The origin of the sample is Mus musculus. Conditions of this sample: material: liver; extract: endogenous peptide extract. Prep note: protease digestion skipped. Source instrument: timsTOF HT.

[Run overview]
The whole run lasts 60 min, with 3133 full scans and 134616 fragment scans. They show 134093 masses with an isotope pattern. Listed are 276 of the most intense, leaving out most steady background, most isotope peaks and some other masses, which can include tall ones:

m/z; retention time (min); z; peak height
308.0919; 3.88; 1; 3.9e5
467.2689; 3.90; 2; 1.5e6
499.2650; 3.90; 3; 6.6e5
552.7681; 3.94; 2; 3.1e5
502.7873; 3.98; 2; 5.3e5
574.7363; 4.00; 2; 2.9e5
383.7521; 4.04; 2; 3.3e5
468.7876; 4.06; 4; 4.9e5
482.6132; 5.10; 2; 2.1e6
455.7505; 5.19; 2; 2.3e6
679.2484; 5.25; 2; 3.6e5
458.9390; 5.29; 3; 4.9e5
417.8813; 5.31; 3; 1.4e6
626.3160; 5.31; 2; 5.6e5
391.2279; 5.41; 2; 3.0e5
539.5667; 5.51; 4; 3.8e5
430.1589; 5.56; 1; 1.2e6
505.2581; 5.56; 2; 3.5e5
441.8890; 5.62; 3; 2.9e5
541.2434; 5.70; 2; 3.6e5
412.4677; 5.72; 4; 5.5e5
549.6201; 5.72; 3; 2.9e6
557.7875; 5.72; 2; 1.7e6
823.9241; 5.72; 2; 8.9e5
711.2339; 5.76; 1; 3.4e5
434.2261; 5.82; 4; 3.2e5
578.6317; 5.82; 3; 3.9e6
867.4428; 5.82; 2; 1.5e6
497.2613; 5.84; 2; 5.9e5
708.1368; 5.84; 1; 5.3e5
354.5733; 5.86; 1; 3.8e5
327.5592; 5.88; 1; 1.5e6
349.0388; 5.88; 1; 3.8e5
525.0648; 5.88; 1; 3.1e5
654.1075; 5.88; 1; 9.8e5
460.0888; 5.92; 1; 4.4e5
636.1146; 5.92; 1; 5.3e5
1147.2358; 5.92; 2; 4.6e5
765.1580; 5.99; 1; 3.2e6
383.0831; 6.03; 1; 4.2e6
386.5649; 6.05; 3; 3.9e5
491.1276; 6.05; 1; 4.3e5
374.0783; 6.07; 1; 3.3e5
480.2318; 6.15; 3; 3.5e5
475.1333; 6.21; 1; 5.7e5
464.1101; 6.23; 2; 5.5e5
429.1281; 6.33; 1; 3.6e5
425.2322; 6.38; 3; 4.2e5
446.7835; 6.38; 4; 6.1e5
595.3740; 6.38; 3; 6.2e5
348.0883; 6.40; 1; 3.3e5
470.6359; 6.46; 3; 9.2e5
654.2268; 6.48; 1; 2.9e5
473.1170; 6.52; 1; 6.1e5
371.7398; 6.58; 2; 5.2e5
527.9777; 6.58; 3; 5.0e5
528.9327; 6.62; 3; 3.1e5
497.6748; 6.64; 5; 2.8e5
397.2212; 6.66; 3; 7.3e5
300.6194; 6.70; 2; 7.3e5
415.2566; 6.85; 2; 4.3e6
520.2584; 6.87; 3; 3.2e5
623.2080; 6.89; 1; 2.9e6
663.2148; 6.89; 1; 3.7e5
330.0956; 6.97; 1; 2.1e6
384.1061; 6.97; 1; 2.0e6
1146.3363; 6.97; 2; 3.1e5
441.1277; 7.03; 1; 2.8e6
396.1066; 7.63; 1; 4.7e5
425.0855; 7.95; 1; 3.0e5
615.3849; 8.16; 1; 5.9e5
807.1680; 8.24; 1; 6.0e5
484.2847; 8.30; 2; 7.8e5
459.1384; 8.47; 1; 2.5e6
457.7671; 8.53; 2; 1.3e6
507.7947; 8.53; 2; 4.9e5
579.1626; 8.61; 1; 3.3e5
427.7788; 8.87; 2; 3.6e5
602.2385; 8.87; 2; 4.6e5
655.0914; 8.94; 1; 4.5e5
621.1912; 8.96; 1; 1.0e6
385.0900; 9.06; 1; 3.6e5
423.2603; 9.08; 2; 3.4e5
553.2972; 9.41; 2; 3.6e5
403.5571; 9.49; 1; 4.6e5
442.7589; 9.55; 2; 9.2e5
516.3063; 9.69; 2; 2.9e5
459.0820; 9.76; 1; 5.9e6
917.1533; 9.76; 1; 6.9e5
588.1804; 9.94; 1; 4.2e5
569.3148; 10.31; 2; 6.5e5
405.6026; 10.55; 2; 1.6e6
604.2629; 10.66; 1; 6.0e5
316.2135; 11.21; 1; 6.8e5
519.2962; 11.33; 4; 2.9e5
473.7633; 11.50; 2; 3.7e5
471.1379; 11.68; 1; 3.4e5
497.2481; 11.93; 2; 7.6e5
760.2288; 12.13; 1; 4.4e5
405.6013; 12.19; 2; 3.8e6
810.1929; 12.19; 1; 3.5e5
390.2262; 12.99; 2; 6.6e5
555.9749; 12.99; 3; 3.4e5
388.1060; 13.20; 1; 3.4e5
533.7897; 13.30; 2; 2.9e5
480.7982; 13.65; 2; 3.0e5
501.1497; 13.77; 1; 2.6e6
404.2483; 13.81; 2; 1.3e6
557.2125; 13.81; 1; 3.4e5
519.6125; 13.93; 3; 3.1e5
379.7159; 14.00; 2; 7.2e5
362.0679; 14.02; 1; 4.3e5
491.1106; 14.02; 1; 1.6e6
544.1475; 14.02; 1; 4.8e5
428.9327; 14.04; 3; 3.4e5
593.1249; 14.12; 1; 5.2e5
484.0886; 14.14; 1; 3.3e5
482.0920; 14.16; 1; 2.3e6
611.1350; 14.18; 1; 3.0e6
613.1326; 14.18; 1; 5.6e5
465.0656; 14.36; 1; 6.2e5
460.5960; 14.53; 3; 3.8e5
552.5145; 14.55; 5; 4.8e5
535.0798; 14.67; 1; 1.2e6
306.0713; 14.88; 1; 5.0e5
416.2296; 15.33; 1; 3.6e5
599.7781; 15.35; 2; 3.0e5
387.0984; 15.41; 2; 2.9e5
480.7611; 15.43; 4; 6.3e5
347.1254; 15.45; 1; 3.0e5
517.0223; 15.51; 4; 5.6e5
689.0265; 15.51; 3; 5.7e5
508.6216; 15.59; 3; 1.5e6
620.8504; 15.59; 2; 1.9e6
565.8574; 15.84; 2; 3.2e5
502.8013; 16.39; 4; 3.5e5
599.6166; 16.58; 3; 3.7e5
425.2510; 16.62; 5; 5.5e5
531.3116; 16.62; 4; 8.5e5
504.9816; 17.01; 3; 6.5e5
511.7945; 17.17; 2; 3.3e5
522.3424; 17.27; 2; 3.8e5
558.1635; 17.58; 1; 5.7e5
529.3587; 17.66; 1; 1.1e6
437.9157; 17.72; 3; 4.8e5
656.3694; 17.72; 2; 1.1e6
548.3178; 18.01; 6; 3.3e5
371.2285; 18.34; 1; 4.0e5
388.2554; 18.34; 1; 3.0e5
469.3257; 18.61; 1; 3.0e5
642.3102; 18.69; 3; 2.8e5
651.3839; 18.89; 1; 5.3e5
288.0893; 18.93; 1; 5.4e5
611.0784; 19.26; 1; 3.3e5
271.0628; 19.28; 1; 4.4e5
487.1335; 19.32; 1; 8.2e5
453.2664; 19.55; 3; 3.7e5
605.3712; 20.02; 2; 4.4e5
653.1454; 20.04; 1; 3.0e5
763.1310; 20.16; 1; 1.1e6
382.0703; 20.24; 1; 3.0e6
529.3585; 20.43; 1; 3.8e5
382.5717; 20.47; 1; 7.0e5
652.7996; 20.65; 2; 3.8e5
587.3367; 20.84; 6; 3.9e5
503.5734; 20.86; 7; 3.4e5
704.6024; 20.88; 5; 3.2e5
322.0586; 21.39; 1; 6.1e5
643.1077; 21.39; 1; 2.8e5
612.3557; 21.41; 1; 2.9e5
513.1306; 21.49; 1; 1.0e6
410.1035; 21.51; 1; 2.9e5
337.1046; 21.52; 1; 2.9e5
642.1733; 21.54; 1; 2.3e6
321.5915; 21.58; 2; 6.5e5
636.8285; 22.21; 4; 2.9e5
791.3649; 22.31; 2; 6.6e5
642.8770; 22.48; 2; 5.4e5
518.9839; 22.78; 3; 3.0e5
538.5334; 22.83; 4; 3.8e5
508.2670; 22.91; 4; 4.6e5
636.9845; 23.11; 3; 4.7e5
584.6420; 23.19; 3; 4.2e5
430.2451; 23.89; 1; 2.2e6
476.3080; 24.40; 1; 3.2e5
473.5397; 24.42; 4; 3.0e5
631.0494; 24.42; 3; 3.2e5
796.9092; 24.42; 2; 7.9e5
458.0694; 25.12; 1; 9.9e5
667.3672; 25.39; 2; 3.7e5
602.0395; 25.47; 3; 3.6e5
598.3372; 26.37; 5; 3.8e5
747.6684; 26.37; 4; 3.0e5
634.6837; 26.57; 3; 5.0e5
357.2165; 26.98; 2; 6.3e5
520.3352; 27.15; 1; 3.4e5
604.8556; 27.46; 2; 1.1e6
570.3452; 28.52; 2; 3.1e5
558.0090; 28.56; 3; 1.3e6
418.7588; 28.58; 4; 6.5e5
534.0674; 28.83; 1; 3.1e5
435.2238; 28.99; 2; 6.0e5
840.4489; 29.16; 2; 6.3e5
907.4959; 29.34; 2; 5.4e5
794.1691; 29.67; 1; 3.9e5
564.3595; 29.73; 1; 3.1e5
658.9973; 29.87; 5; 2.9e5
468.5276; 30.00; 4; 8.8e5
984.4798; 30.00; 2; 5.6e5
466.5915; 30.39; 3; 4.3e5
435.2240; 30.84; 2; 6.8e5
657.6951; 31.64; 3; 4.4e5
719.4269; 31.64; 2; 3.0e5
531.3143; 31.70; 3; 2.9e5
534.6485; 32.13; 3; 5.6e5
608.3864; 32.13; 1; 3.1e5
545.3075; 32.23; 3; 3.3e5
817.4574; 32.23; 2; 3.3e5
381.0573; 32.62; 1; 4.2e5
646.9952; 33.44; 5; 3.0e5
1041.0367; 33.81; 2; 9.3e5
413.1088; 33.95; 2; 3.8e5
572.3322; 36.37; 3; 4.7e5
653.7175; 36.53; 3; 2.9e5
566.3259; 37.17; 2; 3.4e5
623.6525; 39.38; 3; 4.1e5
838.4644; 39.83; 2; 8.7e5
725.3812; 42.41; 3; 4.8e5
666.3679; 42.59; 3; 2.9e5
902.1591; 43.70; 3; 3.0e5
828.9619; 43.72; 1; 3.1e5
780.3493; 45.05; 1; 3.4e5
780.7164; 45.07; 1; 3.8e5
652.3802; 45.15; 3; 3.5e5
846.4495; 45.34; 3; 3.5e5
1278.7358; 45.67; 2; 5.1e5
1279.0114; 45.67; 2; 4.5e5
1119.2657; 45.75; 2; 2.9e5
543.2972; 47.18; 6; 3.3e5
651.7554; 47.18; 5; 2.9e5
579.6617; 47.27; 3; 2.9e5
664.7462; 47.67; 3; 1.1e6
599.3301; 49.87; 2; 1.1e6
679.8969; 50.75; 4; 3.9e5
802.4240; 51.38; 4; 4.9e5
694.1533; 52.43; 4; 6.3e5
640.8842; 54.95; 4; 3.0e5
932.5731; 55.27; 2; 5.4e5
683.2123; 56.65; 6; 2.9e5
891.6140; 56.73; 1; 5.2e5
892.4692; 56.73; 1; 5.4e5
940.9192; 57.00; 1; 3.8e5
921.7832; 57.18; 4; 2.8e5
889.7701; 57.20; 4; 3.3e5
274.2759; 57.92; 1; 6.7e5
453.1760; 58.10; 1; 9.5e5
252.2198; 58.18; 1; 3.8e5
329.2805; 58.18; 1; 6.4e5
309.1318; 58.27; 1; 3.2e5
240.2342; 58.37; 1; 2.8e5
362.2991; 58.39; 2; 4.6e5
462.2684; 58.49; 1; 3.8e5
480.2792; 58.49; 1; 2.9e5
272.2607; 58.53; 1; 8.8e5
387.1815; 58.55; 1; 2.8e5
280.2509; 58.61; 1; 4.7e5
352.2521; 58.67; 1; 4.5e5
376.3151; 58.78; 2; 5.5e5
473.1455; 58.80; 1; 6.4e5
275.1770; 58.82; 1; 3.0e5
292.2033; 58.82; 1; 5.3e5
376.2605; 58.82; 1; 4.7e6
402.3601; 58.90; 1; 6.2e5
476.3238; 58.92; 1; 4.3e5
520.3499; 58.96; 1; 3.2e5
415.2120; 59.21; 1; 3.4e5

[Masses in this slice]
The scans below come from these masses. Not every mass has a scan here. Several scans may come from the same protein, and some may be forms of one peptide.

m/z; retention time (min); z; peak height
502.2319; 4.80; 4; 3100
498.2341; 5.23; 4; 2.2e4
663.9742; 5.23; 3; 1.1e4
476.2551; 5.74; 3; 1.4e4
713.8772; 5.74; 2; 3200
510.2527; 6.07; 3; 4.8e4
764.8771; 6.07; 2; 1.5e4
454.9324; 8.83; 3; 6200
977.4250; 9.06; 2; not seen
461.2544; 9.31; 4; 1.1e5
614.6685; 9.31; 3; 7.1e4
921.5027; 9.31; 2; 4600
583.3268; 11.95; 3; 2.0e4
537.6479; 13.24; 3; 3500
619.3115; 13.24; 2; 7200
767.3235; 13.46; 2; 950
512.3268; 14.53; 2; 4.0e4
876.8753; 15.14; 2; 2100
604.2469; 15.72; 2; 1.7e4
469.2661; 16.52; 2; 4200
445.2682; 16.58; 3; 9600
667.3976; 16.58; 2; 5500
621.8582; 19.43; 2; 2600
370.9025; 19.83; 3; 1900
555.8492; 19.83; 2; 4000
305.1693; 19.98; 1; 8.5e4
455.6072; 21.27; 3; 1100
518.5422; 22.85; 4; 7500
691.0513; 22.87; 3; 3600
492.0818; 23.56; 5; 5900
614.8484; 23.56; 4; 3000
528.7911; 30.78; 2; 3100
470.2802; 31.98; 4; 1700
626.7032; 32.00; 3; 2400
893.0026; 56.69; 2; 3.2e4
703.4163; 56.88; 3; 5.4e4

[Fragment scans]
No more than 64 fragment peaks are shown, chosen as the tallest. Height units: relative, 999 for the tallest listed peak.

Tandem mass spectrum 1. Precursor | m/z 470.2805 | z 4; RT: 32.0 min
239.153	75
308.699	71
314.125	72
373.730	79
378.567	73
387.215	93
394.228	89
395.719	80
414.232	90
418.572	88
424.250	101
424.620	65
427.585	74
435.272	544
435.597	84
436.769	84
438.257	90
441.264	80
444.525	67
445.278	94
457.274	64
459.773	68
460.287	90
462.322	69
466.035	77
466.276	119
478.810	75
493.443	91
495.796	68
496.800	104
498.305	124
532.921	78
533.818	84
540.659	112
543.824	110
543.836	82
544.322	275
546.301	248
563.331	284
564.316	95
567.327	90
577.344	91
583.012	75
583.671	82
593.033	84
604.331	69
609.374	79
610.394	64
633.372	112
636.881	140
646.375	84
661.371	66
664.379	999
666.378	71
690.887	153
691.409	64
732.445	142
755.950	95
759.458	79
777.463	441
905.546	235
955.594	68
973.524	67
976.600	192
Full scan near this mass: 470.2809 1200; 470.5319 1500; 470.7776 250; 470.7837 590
Sequences that fit: {"[+42.0106]-AQKKYLQAKLTQFLR": "99%"}
Peak identities: 435.272 [y3], 498.305 [b4], 543.824 [y9-H2O++], 544.322 [y9-NH3++], 546.301 [y4-NH3], 563.331 [y4], 609.374 [y10++], 633.372 [a5], 661.371 [b5], 664.379 [y5], 759.458 [y6-H2O], 777.463 [y6], 976.600 [y8]

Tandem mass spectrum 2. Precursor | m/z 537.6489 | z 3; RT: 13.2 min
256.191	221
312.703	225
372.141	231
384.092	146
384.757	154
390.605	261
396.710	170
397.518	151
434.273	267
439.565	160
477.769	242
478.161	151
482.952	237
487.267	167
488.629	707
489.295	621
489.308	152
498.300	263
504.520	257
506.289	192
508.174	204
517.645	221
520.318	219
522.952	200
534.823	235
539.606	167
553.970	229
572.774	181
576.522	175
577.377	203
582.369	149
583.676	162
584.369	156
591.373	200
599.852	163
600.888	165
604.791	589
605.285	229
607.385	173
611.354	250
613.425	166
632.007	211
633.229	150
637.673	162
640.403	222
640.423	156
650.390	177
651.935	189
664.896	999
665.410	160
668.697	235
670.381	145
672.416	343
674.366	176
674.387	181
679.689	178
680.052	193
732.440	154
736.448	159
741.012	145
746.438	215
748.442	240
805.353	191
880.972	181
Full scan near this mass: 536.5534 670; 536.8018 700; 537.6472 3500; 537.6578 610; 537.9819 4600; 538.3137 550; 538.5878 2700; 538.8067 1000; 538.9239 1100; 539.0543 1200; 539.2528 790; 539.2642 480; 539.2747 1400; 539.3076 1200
Sequences that fit: {"LRKLEKDGKIFYT": "99%"}
Peak identities: 256.191 [b4++], 384.757 [b6++], 534.823 [b9++], 582.369 [b10-H2O++], 591.373 [b10++], 640.423 [b5], 664.896 [b11++], 746.438 [b12++]

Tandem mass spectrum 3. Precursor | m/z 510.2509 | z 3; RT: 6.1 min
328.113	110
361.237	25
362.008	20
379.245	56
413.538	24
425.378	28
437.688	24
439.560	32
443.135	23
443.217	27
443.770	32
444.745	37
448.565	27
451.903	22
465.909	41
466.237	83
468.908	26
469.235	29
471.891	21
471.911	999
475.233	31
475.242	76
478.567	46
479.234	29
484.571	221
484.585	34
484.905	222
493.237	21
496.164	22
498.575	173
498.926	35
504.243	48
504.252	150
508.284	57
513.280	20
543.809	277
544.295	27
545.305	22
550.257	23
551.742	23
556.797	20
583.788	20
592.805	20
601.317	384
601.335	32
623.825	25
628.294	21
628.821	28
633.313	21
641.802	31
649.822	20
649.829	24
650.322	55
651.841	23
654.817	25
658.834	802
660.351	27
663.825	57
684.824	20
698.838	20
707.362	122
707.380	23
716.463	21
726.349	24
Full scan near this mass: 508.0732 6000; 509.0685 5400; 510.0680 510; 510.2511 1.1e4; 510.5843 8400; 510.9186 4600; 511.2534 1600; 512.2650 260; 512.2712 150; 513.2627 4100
Sequences that fit: {"DPDDAEEQRRVKA": "99%"}
Peak identities: 328.113 [b3], 379.245 [y6++], 439.560 [y11+++], 443.135 [b4], 443.770 [y7++], 471.911 [y12+++], 496.164 [b5-H2O], 504.243 [prec-H2O+++], 508.284 [y8++], 543.809 [y9++], 592.805 [y10-NH3++], 601.317 [y10++], 649.829 [y11-H2O++], 650.322 [y11-NH3++], 658.834 [y11++], 698.838 [y12-NH3++], 707.362 [y12++]

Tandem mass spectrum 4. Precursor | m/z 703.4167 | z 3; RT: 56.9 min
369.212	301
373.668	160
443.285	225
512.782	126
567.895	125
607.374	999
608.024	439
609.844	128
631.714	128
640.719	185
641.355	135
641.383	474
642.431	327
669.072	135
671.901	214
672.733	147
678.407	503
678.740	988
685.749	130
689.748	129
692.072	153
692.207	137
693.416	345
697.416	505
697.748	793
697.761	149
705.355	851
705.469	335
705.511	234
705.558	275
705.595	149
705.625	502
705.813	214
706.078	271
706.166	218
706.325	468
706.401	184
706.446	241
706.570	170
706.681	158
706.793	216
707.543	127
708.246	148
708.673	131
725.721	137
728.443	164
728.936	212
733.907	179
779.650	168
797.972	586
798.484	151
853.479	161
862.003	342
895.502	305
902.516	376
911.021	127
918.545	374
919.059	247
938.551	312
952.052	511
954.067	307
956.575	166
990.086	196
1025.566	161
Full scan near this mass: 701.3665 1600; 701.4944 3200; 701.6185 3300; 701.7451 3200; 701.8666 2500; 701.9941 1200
Sequences that fit: {"[+42.0106]-AAALQRIEQLSSRVVRVLG": "90%"}
Peak identities: 369.212 [b4], 443.285 [y8++], 607.374 [y11++], 642.431 [y6], 671.901 [y12++], 697.416 [prec-H2O+++], 697.748 [prec-NH3+++], 728.443 [y13++], 733.907 [b13++], 797.972 [y14-NH3++], 862.003 [y15-NH3++], 895.502 [b8], 902.516 [b16-NH3++], 911.021 [b16++], 918.545 [y16-NH3++], 952.052 [b17-NH3++], 954.067 [y17-NH3++]

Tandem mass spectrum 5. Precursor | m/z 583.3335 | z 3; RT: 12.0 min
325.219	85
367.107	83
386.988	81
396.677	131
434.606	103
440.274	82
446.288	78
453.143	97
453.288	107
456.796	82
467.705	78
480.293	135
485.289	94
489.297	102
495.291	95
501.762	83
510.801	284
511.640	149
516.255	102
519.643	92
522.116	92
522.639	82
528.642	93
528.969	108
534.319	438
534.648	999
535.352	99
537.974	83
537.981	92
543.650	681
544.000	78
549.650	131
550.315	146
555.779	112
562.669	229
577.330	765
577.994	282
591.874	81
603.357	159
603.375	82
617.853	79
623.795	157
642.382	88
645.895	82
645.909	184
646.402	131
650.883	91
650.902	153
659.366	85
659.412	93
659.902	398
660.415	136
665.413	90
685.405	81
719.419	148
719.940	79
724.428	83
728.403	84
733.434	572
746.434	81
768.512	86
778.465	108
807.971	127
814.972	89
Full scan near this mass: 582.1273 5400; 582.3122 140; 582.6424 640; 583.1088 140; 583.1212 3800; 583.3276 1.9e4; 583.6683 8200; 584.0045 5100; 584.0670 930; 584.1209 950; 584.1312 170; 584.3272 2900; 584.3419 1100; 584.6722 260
Relative to scan 2, this peptide measures about 137.05 Da heavier. Moved by the same mass, divided by the ion's charge: scan 2's b6++ to 453.288 (b7++ here), b9++ to 603.357 (b10++ here), b10++ to 659.902 (b11++ here), b11++ to 733.434 (b12++ here), b12++ to 814.972 (b13++ here).
Sequences that fit: {"HLRKLEKDGKIFYT": "99%"}
Peak identities: 453.288 [b7++], 510.801 [b8++], 535.352 [b4], 577.330 [prec-H2O+++], 603.357 [b10++], 650.902 [b11-H2O++], 659.902 [b11++], 724.428 [b12-H2O++], 728.403 [y6], 733.434 [b12++], 814.972 [b13++]

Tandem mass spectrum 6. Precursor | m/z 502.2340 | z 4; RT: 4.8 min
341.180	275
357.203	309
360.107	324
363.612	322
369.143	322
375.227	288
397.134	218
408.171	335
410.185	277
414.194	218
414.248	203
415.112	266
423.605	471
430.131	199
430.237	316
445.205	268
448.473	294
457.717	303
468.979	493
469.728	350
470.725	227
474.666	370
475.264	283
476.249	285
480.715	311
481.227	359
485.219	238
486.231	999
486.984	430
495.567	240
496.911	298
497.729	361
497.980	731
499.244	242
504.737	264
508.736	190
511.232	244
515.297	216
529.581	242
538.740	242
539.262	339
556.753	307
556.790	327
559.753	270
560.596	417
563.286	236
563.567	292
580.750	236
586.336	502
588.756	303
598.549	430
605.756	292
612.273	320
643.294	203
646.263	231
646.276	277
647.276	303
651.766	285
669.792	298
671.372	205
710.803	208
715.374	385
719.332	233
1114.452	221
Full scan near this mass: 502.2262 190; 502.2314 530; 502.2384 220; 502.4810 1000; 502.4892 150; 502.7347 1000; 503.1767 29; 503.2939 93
Sequences that fit: {"ARETKEDDTAGTRM[+15.9949]QGHS": "90%"}
Peak identities: 408.171 [y7-NH3++], 410.185 [y4-H2O], 445.205 [y8++], 480.715 [y9++], 497.729 [prec-H2O++++], 497.980 [prec-NH3++++], 511.232 [y5-CH4SO], 586.336 [b5], 588.756 [y11++], 646.276 [y12++], 710.803 [y13++], 715.374 [b6]

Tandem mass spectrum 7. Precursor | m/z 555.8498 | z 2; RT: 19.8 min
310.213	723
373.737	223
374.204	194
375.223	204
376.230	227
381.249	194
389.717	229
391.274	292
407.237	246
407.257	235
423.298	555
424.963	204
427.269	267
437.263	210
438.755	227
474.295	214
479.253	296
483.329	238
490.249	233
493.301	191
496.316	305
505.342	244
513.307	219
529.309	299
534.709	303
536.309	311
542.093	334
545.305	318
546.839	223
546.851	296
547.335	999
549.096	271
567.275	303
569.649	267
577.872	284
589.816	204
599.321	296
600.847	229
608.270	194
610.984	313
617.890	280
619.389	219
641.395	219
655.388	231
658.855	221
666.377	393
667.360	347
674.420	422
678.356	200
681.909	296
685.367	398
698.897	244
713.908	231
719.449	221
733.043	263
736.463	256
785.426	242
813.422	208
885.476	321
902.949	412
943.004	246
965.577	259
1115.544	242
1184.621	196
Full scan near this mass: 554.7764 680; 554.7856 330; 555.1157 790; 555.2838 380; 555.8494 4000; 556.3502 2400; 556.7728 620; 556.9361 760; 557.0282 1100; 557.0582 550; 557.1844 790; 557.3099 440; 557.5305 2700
Sequences that fit: {"QVKAPLVLKD": "90%"}
Peak identities: 375.223 [y3], 427.269 [b4], 474.295 [y4], 546.839 [prec-H2O++], 547.335 [prec-NH3++], 619.389 [b6-H2O], 719.449 [b7-NH3], 736.463 [b7]

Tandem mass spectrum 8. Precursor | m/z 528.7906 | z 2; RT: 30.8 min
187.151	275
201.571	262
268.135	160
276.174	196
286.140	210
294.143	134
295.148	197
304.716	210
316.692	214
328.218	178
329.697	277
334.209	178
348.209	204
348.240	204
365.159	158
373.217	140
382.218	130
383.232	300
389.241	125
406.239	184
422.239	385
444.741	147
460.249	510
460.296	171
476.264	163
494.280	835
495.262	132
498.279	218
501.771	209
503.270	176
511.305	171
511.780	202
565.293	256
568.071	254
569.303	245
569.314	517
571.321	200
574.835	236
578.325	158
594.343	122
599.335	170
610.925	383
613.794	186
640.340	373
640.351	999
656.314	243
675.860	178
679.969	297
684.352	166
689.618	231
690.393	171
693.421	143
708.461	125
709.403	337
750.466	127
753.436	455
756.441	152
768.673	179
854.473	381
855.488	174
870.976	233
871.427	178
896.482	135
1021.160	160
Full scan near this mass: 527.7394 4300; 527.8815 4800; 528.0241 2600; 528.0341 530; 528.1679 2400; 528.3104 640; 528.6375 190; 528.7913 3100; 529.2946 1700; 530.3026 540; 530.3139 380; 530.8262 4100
Sequences that fit: {"TTTLAFKFQ": "99%"}
Peak identities: 286.140 [b3-H2O], 294.143 [y2], 373.217 [b7-H2O++], 382.218 [b7++], 422.239 [y3], 569.303 [y4], 640.340 [y5], 753.436 [y6], 854.473 [y7]

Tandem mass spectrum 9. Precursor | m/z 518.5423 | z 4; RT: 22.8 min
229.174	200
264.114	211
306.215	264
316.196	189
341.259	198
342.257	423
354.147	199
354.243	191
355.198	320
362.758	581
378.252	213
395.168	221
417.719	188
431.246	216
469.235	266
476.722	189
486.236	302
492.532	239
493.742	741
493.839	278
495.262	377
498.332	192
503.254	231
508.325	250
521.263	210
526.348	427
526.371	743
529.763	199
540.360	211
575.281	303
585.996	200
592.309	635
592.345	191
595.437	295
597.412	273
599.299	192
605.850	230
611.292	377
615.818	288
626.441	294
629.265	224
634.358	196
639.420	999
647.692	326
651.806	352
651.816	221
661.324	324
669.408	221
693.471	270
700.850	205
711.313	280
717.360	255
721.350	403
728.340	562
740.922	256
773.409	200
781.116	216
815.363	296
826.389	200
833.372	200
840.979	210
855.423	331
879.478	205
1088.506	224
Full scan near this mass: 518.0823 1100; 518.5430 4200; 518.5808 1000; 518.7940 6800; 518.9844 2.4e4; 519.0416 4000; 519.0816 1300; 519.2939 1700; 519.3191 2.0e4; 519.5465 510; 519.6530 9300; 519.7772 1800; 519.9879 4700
Sequences that fit: {"[+42.0106]-AGKKVLIVYAHQEPKSFN": "90%"}
Peak identities: 355.198 [EPK internal], 395.168 [HQE internal], 493.742 [y8++], 495.262 [y4], 508.325 [b5-H2O], 575.281 [y5-NH3], 592.309 [y5], 634.358 [y16+++], 639.420 [b6], 651.806 [y11-NH3++], 721.350 [y6], 773.409 [y13++]

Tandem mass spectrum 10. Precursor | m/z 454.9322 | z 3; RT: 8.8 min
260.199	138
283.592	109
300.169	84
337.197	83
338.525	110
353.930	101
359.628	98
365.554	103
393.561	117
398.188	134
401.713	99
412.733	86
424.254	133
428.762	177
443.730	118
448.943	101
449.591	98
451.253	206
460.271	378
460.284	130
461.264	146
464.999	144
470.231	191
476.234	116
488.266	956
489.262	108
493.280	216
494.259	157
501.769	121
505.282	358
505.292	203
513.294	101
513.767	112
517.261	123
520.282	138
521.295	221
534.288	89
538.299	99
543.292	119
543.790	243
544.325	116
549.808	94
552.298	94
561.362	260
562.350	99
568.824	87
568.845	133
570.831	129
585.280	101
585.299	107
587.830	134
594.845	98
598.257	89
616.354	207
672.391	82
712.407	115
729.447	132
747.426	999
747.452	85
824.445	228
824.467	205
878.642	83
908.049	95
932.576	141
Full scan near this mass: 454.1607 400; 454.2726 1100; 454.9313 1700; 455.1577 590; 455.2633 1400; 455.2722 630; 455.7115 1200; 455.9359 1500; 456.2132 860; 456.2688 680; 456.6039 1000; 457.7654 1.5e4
Sequences that fit: {"RAPYKGEVTTLK": "99%"}
Peak identities: 260.199 [y2], 300.169 [b5-NH3++], 337.197 [b6++], 401.713 [b7++], 451.253 [b8++], 460.271 [a4], 488.266 [b4], 501.769 [b9++], 543.292 [b10-H2O++], 543.790 [b10-NH3++], 544.325 [y5-NH3], 552.298 [b10++], 561.362 [y5], 594.845 [y11-H2O++], 616.354 [b5], 672.391 [y6-H2O], 747.426 [y7]

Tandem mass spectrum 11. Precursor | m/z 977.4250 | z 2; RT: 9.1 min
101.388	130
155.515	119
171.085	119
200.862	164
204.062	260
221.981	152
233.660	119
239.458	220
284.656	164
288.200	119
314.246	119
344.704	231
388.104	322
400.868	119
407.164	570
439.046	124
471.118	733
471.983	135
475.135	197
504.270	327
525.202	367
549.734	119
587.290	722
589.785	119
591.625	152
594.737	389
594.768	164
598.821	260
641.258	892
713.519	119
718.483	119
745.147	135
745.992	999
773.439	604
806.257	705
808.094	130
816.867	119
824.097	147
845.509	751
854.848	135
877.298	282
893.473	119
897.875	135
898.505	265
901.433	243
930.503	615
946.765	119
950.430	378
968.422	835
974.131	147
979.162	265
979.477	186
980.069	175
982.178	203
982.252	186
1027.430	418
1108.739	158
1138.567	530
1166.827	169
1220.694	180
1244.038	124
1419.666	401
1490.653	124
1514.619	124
Sequences that fit: unidentified

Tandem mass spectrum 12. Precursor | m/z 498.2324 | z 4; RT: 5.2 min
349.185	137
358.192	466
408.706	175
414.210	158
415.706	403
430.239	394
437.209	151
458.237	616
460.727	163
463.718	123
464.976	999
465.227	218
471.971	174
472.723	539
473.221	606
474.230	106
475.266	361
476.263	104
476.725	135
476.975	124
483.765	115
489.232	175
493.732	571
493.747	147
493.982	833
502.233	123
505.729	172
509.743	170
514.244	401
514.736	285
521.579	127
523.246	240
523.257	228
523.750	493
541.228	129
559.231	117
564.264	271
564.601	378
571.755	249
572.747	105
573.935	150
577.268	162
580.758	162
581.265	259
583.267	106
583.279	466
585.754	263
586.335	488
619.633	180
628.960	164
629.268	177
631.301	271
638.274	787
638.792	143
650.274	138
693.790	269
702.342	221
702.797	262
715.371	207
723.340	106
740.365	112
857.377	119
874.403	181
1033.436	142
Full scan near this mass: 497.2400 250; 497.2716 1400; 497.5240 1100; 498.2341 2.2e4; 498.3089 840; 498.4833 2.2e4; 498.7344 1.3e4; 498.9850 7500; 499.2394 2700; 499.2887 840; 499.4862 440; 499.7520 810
Compared with scan 6, the neutral mass is about 16.01 Da lighter. Shared peaks include that scan's b5 and b6. Moved by the same mass, divided by the ion's charge: that scan's y8++ to 437.209, y9++ to 472.723, y11++ to 580.758, y12++ to 638.274, y13++ to 702.797.
Sequences that fit: {"ARETKEDDTAGTRMQGHS": "99%"}
Peak identities: 349.185 [b6-H2O++], 358.192 [b6++], 415.706 [b7++], 430.239 [a4], 437.209 [y8++], 458.237 [b4], 463.718 [y9-H2O++], 472.723 [y9++], 473.221 [b8++], 493.732 [prec-H2O++++], 493.982 [prec-NH3++++], 514.244 [y10-H2O++], 514.736 [b9-H2O++], 521.579 [b14+++], 523.246 [y10++], 523.750 [b9++], 541.228 [y5-H2O], 559.231 [y5], 564.264 [b15+++], 564.601 [b15+++ iso1], 571.755 [y11-H2O++], 580.758 [y11++], 583.267 [b16+++], 586.335 [b5], 628.960 [b17+++], 629.268 [y12-H2O++], 638.274 [y12++], 693.790 [y13-H2O++], 702.797 [y13++], 715.371 [b6], 874.403 [b16++]

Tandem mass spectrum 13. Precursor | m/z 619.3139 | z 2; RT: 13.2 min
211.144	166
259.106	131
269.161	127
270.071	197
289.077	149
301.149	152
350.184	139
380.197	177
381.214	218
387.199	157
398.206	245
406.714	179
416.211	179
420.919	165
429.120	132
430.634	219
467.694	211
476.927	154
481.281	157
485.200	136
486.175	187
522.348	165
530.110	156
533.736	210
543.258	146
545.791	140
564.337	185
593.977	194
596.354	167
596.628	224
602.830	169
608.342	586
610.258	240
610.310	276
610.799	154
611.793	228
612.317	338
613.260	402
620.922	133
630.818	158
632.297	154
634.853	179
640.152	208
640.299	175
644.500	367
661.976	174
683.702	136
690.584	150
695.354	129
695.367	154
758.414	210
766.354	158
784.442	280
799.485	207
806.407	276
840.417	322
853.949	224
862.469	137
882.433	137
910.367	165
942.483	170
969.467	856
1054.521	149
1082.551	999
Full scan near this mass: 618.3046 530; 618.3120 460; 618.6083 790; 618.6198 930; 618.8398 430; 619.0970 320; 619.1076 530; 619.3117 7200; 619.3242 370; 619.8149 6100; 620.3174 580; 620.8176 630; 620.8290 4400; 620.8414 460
Sequences that fit: {"KGDNQSPIELH": "90%"}
Peak identities: 269.161 [y2], 301.149 [b3], 380.197 [y3-H2O], 398.206 [y3], 543.258 [b5], 608.342 [y5], 610.310 [prec-H2O++], 610.799 [prec-NH3++], 613.260 [b6-NH3], 695.367 [y6], 806.407 [y7-NH3], 840.417 [b8], 969.467 [b9], 1082.551 [b10]

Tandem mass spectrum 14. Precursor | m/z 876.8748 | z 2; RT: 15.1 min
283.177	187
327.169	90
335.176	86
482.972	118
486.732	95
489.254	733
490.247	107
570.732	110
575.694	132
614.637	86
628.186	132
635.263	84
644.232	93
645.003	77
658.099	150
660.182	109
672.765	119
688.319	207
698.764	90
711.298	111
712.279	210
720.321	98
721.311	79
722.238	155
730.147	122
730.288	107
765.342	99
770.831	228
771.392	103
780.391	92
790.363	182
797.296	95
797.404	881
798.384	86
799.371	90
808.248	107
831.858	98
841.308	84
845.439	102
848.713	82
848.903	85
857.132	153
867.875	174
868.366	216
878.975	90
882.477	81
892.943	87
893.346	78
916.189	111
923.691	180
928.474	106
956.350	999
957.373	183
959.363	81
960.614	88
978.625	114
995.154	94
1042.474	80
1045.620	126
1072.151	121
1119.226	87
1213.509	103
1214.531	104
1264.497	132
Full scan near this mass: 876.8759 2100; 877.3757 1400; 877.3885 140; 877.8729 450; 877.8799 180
Sequences that fit: {"PDTPEGDEDPPNPGKMG": "99%"}
Peak identities: 283.177 [PGK internal], 335.176 [y3], 489.254 [y5], 711.298 [y14-H2O++], 712.279 [b7], 720.321 [y14++], 770.831 [y15++], 797.404 [y8], 841.308 [b8], 867.875 [prec-H2O++], 868.366 [prec-NH3++], 956.350 [b9], 1213.509 [y12], 1264.497 [b12]

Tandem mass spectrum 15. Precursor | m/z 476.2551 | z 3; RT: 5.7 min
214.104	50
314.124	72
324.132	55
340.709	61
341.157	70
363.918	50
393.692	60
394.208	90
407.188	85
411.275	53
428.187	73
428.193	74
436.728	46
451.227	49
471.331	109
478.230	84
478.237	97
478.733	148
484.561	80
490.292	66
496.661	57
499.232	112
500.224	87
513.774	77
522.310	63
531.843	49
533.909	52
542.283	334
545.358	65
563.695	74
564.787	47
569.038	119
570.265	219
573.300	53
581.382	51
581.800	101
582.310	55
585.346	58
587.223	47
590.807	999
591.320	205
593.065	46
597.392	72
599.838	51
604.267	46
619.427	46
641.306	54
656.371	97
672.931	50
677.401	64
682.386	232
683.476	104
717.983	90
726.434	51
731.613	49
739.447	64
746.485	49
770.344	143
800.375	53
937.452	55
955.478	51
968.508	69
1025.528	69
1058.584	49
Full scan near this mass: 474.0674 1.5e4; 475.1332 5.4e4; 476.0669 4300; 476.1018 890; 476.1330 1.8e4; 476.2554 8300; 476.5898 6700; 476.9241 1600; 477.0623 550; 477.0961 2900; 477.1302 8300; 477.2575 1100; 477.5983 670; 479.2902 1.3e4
Sequences that fit: {"FVPKGKEAAASQGH": "99%"}
Peak identities: 324.132 [y3-NH3], 341.157 [y3], 394.208 [y12+++], 411.275 [PKGK internal], 428.187 [y4], 478.230 [y10++], 499.232 [y5], 542.283 [y11++], 570.265 [y6], 581.800 [y12-H2O++], 590.807 [y12++], 641.306 [y7], 770.344 [y8], 937.452 [y10-H2O]

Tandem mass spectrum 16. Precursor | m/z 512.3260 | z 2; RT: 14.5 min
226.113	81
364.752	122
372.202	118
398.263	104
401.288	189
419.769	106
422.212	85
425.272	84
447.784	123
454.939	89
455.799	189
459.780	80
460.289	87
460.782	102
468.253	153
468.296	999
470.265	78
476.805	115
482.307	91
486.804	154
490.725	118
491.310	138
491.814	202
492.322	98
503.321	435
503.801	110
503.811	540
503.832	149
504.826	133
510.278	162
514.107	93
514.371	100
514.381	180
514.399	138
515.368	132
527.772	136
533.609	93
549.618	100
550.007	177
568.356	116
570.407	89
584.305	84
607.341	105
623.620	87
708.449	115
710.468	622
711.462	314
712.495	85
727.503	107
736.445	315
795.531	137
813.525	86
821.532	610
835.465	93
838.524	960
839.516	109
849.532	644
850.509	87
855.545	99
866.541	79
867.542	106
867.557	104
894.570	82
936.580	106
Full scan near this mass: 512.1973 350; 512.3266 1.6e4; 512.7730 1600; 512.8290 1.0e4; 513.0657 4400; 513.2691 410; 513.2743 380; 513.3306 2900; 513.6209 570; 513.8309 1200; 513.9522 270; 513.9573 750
Sequences that fit: {"APQGRLLIR": "99%"}
Peak identities: 401.288 [y3], 419.769 [y7-NH3++], 425.272 [b8++], 468.296 [y8-NH3++], 476.805 [y8++], 503.321 [prec-H2O++], 503.811 [prec-NH3++], 510.278 [b5], 514.371 [y4], 708.449 [a7], 710.468 [y6-NH3], 727.503 [y6], 736.445 [b7], 821.532 [a8], 838.524 [y7-NH3], 849.532 [b8], 855.545 [y7]

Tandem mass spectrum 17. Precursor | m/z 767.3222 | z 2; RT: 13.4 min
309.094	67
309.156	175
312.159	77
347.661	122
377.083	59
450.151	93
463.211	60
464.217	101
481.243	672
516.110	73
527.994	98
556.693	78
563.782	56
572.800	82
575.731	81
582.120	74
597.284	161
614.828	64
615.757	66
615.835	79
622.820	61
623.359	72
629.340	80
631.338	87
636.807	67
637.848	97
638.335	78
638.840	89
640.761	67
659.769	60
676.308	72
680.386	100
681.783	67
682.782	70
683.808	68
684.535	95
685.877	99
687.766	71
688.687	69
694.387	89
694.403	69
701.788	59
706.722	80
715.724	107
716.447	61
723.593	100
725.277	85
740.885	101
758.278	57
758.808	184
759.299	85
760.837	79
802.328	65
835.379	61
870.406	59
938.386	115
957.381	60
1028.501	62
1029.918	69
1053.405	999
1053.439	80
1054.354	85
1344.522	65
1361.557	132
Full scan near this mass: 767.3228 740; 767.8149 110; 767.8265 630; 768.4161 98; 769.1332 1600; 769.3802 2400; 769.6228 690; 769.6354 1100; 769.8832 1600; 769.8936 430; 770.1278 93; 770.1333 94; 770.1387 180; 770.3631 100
Sequences that fit: {"PPDTPEGDEDPPNPG": "60%"}
Peak identities: 309.156 [PPN internal], 464.217 [y5-NH3], 481.243 [y5], 758.808 [prec-NH3++], 938.386 [b9], 1053.405 [b10], 1344.522 [b13-NH3], 1361.557 [b13]

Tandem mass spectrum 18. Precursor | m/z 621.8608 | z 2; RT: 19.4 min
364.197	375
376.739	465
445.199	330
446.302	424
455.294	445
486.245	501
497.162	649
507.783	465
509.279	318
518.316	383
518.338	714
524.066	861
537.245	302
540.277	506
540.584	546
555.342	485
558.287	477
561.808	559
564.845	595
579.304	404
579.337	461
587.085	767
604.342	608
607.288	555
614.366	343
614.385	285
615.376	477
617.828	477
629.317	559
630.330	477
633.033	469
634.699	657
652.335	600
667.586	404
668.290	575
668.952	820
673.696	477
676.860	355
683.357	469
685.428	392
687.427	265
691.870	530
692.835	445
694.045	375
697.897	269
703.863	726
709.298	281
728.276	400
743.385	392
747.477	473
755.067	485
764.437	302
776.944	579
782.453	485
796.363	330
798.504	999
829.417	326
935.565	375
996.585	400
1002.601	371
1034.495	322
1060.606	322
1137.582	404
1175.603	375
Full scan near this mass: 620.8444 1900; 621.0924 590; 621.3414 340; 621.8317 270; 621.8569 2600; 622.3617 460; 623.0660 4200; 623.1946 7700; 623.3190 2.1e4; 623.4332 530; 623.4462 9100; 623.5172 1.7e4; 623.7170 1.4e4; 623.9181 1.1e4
Sequences that fit: {"DNSKLAPALSVK": "90%"}
Peak identities: 445.199 [b4], 446.302 [y4], 455.294 [y9-NH3++], 540.277 [b5-H2O], 555.342 [y11-H2O++], 558.287 [b5], 614.385 [y6], 629.317 [b6], 685.428 [y7], 798.504 [y8]

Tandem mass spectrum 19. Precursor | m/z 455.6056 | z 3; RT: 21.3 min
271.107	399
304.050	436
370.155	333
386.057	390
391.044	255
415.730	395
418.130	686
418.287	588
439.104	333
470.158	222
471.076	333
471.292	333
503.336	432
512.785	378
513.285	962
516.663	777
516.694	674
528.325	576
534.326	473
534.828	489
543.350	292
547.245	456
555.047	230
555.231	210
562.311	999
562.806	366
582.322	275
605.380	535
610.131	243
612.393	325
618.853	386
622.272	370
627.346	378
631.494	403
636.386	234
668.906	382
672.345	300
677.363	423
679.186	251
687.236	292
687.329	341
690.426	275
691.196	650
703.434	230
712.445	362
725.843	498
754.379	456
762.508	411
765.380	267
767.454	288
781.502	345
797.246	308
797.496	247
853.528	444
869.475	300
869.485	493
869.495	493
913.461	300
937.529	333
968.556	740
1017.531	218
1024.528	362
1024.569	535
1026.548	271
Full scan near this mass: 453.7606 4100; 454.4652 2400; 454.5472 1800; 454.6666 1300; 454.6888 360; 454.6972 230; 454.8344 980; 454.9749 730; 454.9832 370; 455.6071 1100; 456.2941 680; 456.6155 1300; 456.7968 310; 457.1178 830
Sequences that fit: {"KIVSGNLRILDH": "99%"}
Peak identities: 271.107 [y2], 512.785 [y9++], 562.311 [y10++], 582.322 [b6-NH3], 605.380 [b11++], 618.853 [y11++], 712.445 [b7], 937.529 [y8], 1024.569 [y9]

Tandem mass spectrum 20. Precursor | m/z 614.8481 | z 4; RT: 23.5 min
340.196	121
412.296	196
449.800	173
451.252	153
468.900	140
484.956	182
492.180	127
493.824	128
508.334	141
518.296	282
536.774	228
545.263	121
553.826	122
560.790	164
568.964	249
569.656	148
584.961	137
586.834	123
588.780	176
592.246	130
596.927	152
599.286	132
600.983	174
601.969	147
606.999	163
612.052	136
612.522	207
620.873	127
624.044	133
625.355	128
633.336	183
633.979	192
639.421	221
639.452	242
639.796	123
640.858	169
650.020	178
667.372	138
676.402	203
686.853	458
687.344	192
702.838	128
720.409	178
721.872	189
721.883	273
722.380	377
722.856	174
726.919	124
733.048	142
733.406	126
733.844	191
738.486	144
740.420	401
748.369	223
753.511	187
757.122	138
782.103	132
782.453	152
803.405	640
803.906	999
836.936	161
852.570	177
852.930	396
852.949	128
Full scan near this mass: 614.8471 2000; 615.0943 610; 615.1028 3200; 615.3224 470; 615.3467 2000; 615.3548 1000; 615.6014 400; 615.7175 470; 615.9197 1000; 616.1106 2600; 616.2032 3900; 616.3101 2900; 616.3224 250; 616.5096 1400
Sequences that fit: {"[+42.0106]-AGKKVLIVYAHQEPKSFNGSLK": "90%"}
Peak identities: 518.296 [y5], 568.964 [y15+++], 639.421 [b6], 721.872 [y13++], 740.420 [b13++], 803.405 [y14++], 803.906 [y14++ iso1], 852.930 [y15++]

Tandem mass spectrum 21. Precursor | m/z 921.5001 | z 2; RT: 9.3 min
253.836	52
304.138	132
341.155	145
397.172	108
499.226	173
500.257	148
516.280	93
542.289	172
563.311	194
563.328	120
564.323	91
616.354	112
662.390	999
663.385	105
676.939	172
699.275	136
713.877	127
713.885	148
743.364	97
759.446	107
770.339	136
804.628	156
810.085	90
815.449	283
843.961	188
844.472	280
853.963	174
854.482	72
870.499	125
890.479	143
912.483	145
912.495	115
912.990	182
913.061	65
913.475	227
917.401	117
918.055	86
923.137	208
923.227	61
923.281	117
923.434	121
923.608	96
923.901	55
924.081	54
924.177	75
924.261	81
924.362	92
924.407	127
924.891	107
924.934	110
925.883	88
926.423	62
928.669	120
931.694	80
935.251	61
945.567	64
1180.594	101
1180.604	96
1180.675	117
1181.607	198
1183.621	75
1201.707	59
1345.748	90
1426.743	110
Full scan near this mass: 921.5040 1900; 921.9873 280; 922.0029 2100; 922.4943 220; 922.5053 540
Compared with scan 15, the neutral mass is about 415.24 Da heavier. Shared peaks include scan 15's y3, y5, y8 and y11++.
Sequences that fit: {"SSLKFVPKGKEAAASQGH": "99%"}
Peak identities: 341.155 [y3], 499.226 [y5], 542.289 [y11++], 563.311 [b5], 662.390 [b6], 663.385 [b13-H2O++], 713.877 [y14++], 759.446 [b7], 770.339 [y8], 815.449 [b16++], 843.961 [b17++], 870.499 [b8-NH3], 912.495 [prec-H2O++], 912.990 [prec-NH3++], 1180.604 [y12], 1201.707 [b11], 1426.743 [y14]

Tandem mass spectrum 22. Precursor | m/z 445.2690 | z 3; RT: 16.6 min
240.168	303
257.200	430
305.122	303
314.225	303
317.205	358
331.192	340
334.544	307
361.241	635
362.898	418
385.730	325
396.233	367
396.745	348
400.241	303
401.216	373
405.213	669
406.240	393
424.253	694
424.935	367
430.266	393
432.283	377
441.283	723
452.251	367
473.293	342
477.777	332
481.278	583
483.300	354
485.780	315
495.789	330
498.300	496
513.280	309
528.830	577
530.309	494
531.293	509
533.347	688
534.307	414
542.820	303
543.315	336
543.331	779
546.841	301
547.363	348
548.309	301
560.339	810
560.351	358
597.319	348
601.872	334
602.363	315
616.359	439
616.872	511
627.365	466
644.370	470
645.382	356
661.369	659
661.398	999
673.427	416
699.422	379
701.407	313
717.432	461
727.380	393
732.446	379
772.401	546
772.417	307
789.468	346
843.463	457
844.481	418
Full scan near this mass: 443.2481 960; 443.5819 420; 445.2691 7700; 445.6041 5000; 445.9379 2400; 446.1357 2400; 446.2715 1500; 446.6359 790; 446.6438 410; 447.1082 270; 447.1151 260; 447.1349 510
Against scan 1, the neutral mass is about 544.31 Da lighter. Recurring here: that scan's b4 and b5. Moved by the same mass: scan 1's y8 to 432.283 (y4 here).
Sequences that fit: {"[+42.0106]-AQKKYLQAKLT": "99%"}
Peak identities: 331.192 [b5++], 361.241 [y3], 405.213 [YLQ internal], 432.283 [y4], 441.283 [LQAK internal], 481.278 [b4-NH3], 498.300 [b4], 533.347 [KKYL internal], 542.820 [b9-NH3++], 543.315 [y5-NH3], 546.841 [y9++], 560.339 [y5], 601.872 [y10-H2O++], 602.363 [y10-NH3++], 661.369 [b5], 673.427 [y6]

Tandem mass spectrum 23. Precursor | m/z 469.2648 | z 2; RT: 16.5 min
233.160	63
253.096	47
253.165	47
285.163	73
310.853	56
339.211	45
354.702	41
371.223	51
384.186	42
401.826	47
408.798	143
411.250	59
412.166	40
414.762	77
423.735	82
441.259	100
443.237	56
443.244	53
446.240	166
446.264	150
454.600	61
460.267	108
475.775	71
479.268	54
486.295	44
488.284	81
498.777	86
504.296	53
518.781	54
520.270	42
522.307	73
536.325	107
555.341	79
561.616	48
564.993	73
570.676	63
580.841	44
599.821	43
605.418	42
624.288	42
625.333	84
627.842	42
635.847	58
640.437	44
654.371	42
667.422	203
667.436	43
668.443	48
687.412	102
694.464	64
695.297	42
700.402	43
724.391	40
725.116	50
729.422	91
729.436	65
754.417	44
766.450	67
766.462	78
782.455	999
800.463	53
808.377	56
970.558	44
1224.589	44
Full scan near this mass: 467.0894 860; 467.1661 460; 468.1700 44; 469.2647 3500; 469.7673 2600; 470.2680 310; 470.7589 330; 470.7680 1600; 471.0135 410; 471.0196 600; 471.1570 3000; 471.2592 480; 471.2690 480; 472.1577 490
Sequences that fit: {"GNLRILDH": "99%"}
Peak identities: 253.096 [y2-H2O], 384.186 [y3], 441.259 [b4], 460.267 [prec-H2O++], 479.268 [y4-H2O], 536.325 [b5-H2O], 667.422 [b6], 766.462 [y6], 782.455 [b7]

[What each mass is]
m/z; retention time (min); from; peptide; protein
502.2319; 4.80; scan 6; ARETKEDDTAGTRM[+15.9949]QGHS; Dpys
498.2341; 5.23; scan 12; ARETKEDDTAGTRMQGHS; Dpys
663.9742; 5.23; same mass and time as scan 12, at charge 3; ARETKEDDTAGTRMQGHS; Dpys
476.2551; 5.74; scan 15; FVPKGKEAAASQGH; Msrb1
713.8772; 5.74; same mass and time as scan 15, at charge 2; FVPKGKEAAASQGH; Msrb1
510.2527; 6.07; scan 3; DPDDAEEQRRVKA; Ldhd
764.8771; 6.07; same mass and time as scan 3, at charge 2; DPDDAEEQRRVKA; Ldhd
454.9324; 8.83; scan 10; RAPYKGEVTTLK; Dpys
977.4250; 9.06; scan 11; no label; -
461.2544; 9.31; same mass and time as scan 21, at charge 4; SSLKFVPKGKEAAASQGH; Msrb1
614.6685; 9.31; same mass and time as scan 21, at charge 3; SSLKFVPKGKEAAASQGH; Msrb1
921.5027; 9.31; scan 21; SSLKFVPKGKEAAASQGH; Msrb1
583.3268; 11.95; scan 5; HLRKLEKDGKIFYT; Lactb2
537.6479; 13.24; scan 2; LRKLEKDGKIFYT; Lactb2
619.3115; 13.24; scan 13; KGDNQSPIELH; -
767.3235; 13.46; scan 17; PPDTPEGDEDPPNPG (uncertain); Dnlz, if the peptide is right
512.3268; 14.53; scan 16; APQGRLLIR; Dpys
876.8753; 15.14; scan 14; PDTPEGDEDPPNPGKMG; Dnlz
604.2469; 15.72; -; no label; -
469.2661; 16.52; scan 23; GNLRILDH; Ugp2
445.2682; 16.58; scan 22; [+42.0106]-AQKKYLQAKLT; Nub1
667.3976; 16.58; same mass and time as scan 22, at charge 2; [+42.0106]-AQKKYLQAKLT; Nub1
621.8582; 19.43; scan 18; DNSKLAPALSVK; Taldo1
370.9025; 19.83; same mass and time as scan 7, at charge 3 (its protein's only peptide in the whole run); QVKAPLVLKD; Park7 (rests on one peptide)
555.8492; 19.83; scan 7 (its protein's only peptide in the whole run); QVKAPLVLKD; Park7 (rests on one peptide)
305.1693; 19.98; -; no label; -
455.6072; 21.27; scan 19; KIVSGNLRILDH; Ugp2
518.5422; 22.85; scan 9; [+42.0106]-AGKKVLIVYAHQEPKSFN; Nqo2
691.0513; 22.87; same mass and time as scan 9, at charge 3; [+42.0106]-AGKKVLIVYAHQEPKSFN; Nqo2
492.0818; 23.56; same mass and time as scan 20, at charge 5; [+42.0106]-AGKKVLIVYAHQEPKSFNGSLK; Nqo2
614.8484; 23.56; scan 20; [+42.0106]-AGKKVLIVYAHQEPKSFNGSLK; Nqo2
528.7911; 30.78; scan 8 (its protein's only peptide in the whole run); TTTLAFKFQ; Psmb8 (rests on one peptide)
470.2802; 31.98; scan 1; [+42.0106]-AQKKYLQAKLTQFLR; Nub1
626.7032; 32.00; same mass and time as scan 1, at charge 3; [+42.0106]-AQKKYLQAKLTQFLR; Nub1
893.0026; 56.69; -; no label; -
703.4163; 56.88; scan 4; [+42.0106]-AAALQRIEQLSSRVVRVLG; Lactb2

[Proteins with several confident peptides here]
- Scans 1 and 22: 2 peptides of NEDD8 ultimate buster 1 (Nub1, P54729). These scans cover residues 2-16 of its 614 residues.
- Scans 2, 4 and 5: 3 peptides of Endoribonuclease LACTB2 (Lactb2, Q99KR3). These scans cover residues 2-20 and 264-277 of its 288 residues.
- Scans 6, 10, 12 and 16: 3 peptides of Dihydropyrimidinase (Dpys, Q9EQF5). These scans cover residues 2-10 and 490-519 of its 519 residues.
- Scans 9 and 20: 2 peptides of Ribosyldihydronicotinamide dehydrogenase [quinone] (Nqo2, Q9JI75). These scans cover residues 2-23 of its 231 residues.
- Scans 15 and 21: 2 peptides of Methionine-R-sulfoxide reductase B1 (Msrb1, Q9JLC3). These scans cover residues 99-116 of its 116 residues.
- Scans 19 and 23: 2 peptides of UTP--glucose-1-phosphate uridylyltransferase (Ugp2, Q91ZJ5). These scans cover residues 497-508 of its 508 residues.